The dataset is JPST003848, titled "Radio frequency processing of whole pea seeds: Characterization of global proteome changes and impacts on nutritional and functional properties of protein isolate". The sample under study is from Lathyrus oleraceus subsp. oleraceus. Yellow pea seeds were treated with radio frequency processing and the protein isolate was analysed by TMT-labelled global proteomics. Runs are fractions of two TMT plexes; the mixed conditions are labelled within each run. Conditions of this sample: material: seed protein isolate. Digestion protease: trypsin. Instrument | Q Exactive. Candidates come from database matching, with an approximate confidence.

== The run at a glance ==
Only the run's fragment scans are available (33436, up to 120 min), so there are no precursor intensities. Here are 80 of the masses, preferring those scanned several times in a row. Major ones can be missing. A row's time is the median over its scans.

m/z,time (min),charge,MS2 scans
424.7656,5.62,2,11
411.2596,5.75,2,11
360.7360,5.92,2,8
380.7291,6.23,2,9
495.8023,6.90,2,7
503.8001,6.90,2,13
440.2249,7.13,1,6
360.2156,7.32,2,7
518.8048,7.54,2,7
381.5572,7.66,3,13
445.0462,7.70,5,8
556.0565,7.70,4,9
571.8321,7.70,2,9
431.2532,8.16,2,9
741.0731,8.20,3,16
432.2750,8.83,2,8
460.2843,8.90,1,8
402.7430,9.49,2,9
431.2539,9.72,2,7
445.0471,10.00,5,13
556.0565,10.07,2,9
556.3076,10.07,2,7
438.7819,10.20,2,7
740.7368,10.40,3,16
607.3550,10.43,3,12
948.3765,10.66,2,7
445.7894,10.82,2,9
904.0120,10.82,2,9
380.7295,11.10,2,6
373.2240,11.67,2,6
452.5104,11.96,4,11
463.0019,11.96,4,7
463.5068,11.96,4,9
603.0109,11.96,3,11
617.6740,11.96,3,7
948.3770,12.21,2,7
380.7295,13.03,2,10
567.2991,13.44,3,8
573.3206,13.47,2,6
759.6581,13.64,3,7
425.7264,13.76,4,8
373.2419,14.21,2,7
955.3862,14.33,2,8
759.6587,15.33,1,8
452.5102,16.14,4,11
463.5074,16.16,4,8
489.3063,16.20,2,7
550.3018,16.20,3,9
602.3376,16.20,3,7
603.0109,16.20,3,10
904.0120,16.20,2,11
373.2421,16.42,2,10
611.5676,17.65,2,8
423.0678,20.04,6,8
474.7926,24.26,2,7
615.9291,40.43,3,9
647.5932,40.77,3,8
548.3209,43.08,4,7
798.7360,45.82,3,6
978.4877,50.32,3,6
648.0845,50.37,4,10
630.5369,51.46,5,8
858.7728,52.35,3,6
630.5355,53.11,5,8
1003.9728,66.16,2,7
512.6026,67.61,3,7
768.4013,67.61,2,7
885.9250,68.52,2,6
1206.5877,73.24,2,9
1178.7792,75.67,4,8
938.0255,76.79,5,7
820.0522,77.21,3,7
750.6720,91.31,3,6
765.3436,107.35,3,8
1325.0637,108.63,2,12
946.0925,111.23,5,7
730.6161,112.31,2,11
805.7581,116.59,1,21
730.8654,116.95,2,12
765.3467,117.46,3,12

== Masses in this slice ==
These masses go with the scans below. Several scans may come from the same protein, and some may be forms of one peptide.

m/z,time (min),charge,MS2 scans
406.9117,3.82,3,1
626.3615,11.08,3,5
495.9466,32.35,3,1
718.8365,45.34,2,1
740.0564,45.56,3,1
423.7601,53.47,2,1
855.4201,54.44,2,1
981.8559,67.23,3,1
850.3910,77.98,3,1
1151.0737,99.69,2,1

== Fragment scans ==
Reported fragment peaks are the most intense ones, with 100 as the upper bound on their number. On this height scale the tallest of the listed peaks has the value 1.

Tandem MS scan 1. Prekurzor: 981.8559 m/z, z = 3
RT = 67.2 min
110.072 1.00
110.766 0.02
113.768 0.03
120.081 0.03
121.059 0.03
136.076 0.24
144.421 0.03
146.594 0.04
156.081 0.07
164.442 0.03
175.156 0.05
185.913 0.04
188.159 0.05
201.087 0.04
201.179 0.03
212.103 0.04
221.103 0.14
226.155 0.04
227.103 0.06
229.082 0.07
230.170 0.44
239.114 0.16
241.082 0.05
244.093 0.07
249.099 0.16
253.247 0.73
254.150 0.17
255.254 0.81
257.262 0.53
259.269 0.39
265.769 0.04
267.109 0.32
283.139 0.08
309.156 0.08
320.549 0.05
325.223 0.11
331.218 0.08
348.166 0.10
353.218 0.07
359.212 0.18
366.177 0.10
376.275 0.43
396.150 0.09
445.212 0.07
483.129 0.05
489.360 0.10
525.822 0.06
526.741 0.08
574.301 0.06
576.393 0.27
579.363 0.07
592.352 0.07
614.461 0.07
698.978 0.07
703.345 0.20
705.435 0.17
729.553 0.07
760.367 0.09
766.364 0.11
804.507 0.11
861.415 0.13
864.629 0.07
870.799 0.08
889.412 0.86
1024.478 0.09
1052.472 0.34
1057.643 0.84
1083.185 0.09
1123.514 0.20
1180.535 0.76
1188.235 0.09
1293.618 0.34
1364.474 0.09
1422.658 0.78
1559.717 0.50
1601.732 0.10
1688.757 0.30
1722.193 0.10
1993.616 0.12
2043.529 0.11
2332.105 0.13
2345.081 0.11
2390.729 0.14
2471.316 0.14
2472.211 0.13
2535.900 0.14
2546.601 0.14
First choice: [TMT6plex]-ENTEGEYAGLEHEVVPGVVESLK[TMT6plex] [99%]
Marked peaks: 110.07 immonium H; 136.08 immonium Y; 230.17 intact tag; 239.11 int. EH-CO; 249.10 int. EH-H2O; 254.15 int. VPG; 267.11 int. EH; 331.22 a1+; 348.17 int. HEV-H2O; 353.22 y4++; 359.21 b1+; 366.18 int. HEV; 376.28 y1+; 396.15 int. EHE; 489.36 y2+; 574.30 b3+; 576.39 y3+; 703.35 b4+; 705.44 y4+; 760.37 b5+; 804.51 y5+; 861.42 a6+; 889.41 b6+; 1024.48 a7+; 1052.47 b7+; 1057.64 y8+; 1123.51 b8+; 1180.54 b9+; 1293.62 b10+; 1422.66 b11+; 1559.72 b12+; 1688.76 b13+

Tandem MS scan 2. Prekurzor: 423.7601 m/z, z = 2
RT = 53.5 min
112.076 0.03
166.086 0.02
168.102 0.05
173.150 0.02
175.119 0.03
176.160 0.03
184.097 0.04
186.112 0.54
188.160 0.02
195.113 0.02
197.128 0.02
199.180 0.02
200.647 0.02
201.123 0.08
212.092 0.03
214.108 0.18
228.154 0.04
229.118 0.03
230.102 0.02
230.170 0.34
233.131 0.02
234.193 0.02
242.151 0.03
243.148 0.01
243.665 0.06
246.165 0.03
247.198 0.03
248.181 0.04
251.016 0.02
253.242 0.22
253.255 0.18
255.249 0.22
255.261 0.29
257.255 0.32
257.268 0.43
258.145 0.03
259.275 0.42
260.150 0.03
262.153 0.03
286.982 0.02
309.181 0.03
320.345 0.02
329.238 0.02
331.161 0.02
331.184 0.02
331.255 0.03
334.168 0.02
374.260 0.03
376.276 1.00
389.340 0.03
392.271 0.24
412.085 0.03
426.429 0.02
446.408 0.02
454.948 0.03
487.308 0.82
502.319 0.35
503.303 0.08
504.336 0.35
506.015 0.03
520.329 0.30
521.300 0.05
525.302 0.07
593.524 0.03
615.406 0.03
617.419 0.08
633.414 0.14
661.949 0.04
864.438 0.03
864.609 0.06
First choice: not identified

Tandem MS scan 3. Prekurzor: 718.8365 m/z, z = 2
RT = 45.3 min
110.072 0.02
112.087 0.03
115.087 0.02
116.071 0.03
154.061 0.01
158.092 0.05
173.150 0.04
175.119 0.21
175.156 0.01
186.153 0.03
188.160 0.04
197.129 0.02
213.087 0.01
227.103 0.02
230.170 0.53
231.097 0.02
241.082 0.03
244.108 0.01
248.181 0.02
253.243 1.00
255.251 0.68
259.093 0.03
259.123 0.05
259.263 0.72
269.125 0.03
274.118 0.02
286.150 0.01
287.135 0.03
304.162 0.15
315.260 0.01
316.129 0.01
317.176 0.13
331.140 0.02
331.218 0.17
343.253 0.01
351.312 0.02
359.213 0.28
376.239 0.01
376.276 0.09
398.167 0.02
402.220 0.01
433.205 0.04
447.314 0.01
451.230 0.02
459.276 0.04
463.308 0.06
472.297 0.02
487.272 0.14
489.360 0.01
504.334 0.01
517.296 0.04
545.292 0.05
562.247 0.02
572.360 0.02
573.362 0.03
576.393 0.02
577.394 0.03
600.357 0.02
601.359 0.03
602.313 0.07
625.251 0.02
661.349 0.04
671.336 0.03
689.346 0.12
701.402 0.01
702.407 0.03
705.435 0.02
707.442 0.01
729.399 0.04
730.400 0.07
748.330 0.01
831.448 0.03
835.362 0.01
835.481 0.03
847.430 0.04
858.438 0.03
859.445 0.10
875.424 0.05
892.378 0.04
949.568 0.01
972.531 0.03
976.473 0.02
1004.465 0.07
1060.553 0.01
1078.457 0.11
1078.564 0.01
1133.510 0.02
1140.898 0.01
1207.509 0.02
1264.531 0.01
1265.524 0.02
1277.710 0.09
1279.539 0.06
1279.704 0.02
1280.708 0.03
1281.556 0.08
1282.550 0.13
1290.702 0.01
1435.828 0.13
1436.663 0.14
First choice: [TMT6plex]-EWGSWEEER [99%]
Marked peaks: 112.09 immonium R-NH3; 158.09 y1-NH3+; 175.12 y1+; 230.17 intact tag; 286.15 y2-H2O+; 287.14 y2-NH3+; 304.16 y2+; 331.14 int. WGS; 331.22 a1+; 359.21 b1+; 433.21 y3+; 517.30 a2+; 545.29 b2+; 562.25 y4+; 602.31 b3+; 661.35 a4+; 671.34 b4-H2O+; 689.35 b4+; 748.33 y5+; 835.36 y6+; 847.43 a5+; 875.42 b5+; 892.38 y7+; 976.47 a6+; 1004.47 b6+; 1078.46 y8+; 1133.51 b7+; 1436.66 parent+
Apparently also in the isolation window: [TMT6plex]-EQIEELSK[TMT6plex] (2+), giving 376.28 y1+; 463.31 y2+; 487.27 b2+; 576.39 y3+; 600.36 b3+; 705.44 y4+; 729.40 b4+; 858.44 b5+

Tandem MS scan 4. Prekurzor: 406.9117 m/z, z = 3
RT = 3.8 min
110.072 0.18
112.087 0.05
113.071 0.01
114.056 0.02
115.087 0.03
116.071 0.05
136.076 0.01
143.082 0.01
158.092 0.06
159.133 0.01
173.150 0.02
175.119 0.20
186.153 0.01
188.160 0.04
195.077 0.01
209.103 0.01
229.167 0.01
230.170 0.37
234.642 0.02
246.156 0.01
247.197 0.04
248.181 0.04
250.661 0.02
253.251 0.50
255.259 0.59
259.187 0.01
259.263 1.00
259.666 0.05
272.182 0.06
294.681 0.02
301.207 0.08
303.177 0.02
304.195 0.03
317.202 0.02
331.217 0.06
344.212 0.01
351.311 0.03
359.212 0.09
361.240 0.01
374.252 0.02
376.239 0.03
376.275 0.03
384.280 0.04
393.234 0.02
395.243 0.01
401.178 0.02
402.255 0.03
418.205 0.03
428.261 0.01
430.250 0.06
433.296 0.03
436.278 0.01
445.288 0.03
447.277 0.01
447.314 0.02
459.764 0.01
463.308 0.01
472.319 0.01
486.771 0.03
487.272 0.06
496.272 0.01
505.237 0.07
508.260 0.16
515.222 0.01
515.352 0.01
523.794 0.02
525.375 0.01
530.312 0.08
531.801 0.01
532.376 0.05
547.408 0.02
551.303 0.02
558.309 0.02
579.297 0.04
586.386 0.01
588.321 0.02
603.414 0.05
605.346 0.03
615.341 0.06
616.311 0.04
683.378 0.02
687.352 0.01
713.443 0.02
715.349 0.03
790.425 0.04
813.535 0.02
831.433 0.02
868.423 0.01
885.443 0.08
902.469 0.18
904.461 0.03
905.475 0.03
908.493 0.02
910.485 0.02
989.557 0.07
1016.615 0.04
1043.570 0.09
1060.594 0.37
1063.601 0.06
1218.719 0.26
First choice: [TMT6plex]-AEEGAK[TMT6plex]R [65%]
Marked peaks: 112.09 immonium R-NH3; 158.09 y1-NH3+; 175.12 y1+; 230.17 intact tag; 301.21 b1+; 395.24 y5++; 402.26 a2+; 430.25 b2+; 459.76 y6++; 515.35 y2-NH3+; 532.38 y2+; 586.39 y3-NH3+; 588.32 a4+; 603.41 y3+; 616.31 b4+; 687.35 b5+; 1218.72 parent+

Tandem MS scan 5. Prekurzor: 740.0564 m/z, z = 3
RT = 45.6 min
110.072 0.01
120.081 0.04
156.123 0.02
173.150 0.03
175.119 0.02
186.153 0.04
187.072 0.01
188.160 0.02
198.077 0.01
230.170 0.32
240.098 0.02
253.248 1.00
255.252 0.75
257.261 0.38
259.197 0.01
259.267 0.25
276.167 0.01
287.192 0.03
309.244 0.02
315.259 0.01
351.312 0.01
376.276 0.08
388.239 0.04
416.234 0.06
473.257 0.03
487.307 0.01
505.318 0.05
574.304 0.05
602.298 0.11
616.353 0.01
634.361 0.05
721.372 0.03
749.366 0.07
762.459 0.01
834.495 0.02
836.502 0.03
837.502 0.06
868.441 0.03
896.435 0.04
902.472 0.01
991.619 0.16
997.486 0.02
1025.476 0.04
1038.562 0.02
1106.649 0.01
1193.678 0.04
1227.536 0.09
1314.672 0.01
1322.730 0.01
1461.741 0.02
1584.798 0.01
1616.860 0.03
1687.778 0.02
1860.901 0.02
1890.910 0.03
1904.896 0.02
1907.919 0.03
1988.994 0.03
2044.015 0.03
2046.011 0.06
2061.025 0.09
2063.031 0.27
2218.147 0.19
First choice: [TMT6plex]-GEGEFFESDK[TMT6plex]EEK[TMT6plex] [99%]
Marked peaks: 120.08 immonium F; 230.17 intact tag; 259.20 a1+; 287.19 b1+; 376.28 y1+; 388.24 a2+; 416.23 b2+; 473.26 b3+; 487.31 y2-H2O+; 505.32 y2+; 574.30 a4+; 602.30 b4+; 616.35 y3-H2O+; 634.36 y3+; 721.37 a5+; 749.37 b5+; 868.44 a6+; 896.44 b6+; 991.62 y4+; 997.49 a7+; 1025.48 b7+; 1106.65 y5+; 1193.68 y6+; 1227.54 b9+; 1322.73 y7+; 1584.80 b10+; 1616.86 y9+; 2218.15 parent+

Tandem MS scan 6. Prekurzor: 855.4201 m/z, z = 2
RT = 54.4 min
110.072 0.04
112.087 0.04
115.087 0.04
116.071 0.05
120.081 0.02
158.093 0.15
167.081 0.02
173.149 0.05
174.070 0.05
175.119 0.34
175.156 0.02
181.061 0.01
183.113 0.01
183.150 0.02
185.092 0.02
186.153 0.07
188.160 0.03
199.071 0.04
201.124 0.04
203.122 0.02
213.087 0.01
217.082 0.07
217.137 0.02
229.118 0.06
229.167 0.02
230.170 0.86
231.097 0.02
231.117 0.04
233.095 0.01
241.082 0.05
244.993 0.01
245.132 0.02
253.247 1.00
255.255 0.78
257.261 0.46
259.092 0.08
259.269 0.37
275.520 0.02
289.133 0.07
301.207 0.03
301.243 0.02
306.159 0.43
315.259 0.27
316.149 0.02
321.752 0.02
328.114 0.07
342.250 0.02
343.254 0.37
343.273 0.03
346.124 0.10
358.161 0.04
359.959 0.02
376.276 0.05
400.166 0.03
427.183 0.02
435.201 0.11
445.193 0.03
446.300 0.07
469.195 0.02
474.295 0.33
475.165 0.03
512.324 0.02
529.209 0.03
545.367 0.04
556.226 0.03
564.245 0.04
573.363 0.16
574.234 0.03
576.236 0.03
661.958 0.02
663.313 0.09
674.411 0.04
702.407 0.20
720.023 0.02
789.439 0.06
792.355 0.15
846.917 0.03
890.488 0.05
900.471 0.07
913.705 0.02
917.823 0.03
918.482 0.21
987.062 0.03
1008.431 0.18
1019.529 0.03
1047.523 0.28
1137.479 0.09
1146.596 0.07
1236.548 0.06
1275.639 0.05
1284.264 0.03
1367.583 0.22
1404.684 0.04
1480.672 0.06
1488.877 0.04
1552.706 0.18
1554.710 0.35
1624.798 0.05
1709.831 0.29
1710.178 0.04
First choice: [TMT6plex]-LMVESEEVEEMR [99%]
Marked peaks: 112.09 immonium R-NH3; 158.09 y1-NH3+; 175.12 y1+; 230.17 intact tag; 289.13 y2-NH3+; 306.16 y2+; 315.26 a1+; 316.15 int. VES; 328.11 int. ESE-H2O; 343.25 b1+; 346.12 int. ESE; 358.16 int. EEV; 435.20 y3+; 445.19 int. VESE; 446.30 a2+; 474.30 b2+; 475.17 int. ESEE; 545.37 a3+; 564.25 y4+; 573.36 b3+; 663.31 y5+; 674.41 a4+; 702.41 b4+; 789.44 b5+; 792.36 y6+; 890.49 a6+; 900.47 b6-H2O+; 918.48 b6+; 1008.43 y8+; 1019.53 a7+; 1047.52 b7+; 1137.48 y9+; 1146.60 b8+; 1236.55 y10+; 1275.64 b9+; 1367.58 y11+; 1404.68 b10+; 1709.83 parent+

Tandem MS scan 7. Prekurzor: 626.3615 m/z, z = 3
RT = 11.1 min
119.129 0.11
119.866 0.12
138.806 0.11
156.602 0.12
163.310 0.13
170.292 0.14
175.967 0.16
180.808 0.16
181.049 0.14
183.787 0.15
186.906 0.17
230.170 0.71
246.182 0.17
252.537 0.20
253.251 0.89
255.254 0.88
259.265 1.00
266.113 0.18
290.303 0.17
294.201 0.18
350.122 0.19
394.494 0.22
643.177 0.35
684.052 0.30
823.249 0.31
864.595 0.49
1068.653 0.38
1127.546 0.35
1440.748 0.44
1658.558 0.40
First choice: unknown

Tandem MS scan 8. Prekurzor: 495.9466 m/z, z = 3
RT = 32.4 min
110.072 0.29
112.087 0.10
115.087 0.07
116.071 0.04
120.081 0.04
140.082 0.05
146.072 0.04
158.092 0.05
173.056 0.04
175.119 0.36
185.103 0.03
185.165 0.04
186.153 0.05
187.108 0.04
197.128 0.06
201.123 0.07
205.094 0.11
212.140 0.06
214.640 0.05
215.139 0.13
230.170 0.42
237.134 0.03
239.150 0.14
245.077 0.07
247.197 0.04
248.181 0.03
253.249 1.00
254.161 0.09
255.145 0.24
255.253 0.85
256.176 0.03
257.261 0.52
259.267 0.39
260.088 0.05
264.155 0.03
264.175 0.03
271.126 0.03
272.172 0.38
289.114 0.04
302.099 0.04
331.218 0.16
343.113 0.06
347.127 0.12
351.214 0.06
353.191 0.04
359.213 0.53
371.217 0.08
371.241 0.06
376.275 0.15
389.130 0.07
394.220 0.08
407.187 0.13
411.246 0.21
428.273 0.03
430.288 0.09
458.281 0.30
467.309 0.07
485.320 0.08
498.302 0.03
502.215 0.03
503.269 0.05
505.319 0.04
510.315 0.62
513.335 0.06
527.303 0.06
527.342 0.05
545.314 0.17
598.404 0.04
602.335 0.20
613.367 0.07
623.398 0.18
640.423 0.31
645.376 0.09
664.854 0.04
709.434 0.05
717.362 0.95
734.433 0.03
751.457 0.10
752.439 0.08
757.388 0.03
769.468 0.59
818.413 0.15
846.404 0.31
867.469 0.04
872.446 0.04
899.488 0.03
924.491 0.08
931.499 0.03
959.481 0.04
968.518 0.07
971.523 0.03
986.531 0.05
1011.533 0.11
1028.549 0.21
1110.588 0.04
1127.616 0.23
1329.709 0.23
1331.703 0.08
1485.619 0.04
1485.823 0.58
First choice: [TMT6plex]-EVSGDEIVRPR [99%]
Marked peaks: 112.09 immonium R-NH3; 158.09 y1-NH3+; 173.06 int. GD; 175.12 y1+; 187.11 int. VS; 214.64 y3++; 230.17 intact tag; 245.08 int. DE; 254.16 y2-H2O+; 255.15 y2-NH3+; 256.18 int. VR; 260.09 int. SGD; 264.18 y4++; 272.17 y2+; 302.10 int. GDE; 331.22 a1+; 359.21 b1+; 389.13 int. SGDE; 411.25 y3-NH3+; 428.27 y3+; 430.29 a2+; 458.28 b2+; 498.30 int. EIVR; 510.32 y4-NH3+; 527.30 b3-H2O+; 527.34 y4+; 545.31 b3+; 602.34 b4+; 623.40 y5-NH3+; 640.42 y5+; 717.36 b5+; 751.46 y6-H2O+; 752.44 y6-NH3+; 769.47 y6+; 818.41 a6+; 846.40 b6+; 867.47 y7-NH3+; 924.49 y8-NH3+; 931.50 a7+; 959.48 b7+; 1028.55 y9+; 1110.59 y10-NH3+; 1127.62 y10+; 1485.82 parent+

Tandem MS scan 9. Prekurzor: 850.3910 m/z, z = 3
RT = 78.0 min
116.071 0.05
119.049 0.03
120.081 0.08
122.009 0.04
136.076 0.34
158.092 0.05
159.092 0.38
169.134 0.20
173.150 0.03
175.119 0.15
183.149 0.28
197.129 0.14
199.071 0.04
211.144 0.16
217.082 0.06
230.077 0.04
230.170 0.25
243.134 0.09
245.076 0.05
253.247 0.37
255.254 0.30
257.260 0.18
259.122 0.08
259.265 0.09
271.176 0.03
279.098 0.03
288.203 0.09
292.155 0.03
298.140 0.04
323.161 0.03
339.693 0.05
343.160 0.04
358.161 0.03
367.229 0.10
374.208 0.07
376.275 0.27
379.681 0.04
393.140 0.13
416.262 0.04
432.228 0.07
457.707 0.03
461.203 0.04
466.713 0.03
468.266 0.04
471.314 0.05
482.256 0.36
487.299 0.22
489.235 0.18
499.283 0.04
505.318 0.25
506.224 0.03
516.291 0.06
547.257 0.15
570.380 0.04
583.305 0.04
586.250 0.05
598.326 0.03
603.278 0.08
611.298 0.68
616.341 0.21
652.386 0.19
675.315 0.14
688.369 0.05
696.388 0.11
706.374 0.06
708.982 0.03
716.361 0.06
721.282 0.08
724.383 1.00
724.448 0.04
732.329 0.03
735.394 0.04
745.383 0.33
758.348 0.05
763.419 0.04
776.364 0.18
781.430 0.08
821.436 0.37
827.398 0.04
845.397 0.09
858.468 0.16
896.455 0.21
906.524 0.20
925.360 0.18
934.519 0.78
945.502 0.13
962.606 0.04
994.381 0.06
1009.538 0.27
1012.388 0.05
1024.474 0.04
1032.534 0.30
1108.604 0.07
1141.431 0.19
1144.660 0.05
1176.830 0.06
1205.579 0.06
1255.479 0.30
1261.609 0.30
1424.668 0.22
First choice: [+229.1629]-SDDQTC[+45.9877]SENWVLDEFEK[+229.1629] [90%]
Marked peaks: 120.08 immonium F; 159.09 immonium W; 230.17 intact tag; 358.16 int. LDE; 376.28 y1+; 432.23 b2+; 505.32 y2+; 547.26 b3+; 652.39 y3+; 675.32 b4+; 758.35 b5-H2O+; 763.42 y4-H2O+; 776.36 b5+; 781.43 y4+; 896.46 y5+; 925.36 b6+; 994.38 b7-H2O+; 1009.54 y6+; 1012.39 b7+; 1108.60 y7+; 1141.43 b8+; 1255.48 b9+

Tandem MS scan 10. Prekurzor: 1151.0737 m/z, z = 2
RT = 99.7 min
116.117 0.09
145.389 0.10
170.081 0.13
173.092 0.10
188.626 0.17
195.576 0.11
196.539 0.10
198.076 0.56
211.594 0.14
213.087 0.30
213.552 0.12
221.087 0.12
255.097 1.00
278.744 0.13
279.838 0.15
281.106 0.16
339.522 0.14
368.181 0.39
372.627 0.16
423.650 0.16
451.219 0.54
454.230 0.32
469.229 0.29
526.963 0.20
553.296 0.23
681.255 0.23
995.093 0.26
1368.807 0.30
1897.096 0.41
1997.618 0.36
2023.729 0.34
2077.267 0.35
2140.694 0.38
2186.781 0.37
First choice: no peptide assigned

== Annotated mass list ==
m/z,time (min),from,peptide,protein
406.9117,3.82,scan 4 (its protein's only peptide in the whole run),[TMT6plex]-AEEGAK[TMT6plex]R (uncertain),"Uncharacterized protein (A0A9D4VX09), if the peptide is right (rests on one peptide)"
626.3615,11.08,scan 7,unknown,-
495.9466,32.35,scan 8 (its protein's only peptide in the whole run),[TMT6plex]-EVSGDEIVRPR,Ubiquitin carboxyl-terminal hydrolase (A0A9D5AN76) (rests on one peptide)
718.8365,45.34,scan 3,[TMT6plex]-EWGSWEEER,Glycosyltransferase (A0A1U9W136)
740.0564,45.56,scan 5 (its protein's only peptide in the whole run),[TMT6plex]-GEGEFFESDK[TMT6plex]EEK[TMT6plex],a variant or close relative of 60S ribosomal protein L6 (A0A9D4WR70) (rests on one peptide)
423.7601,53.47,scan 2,unknown,-
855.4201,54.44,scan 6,[TMT6plex]-LMVESEEVEEMR,Glycosyltransferase (A0A1U9W136)
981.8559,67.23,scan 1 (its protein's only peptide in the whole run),[TMT6plex]-ENTEGEYAGLEHEVVPGVVESLK[TMT6plex],Isocitrate dehydrogenase (NAD(+)) idh1 (A0A9D5ANQ3) (rests on one peptide)
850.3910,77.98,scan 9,[+229.1629]-SDDQTC[+45.9877]SENWVLDEFEK[+229.1629],Glycosyltransferase (A0A1U9W136)
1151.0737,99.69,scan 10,unknown,-

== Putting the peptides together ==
- Scans 3, 6 and 9: 3 peptides of Glycosyltransferase (A0A1U9W136). These scans cover residues 311-327, 405-413 and 429-440 of its 480 residues.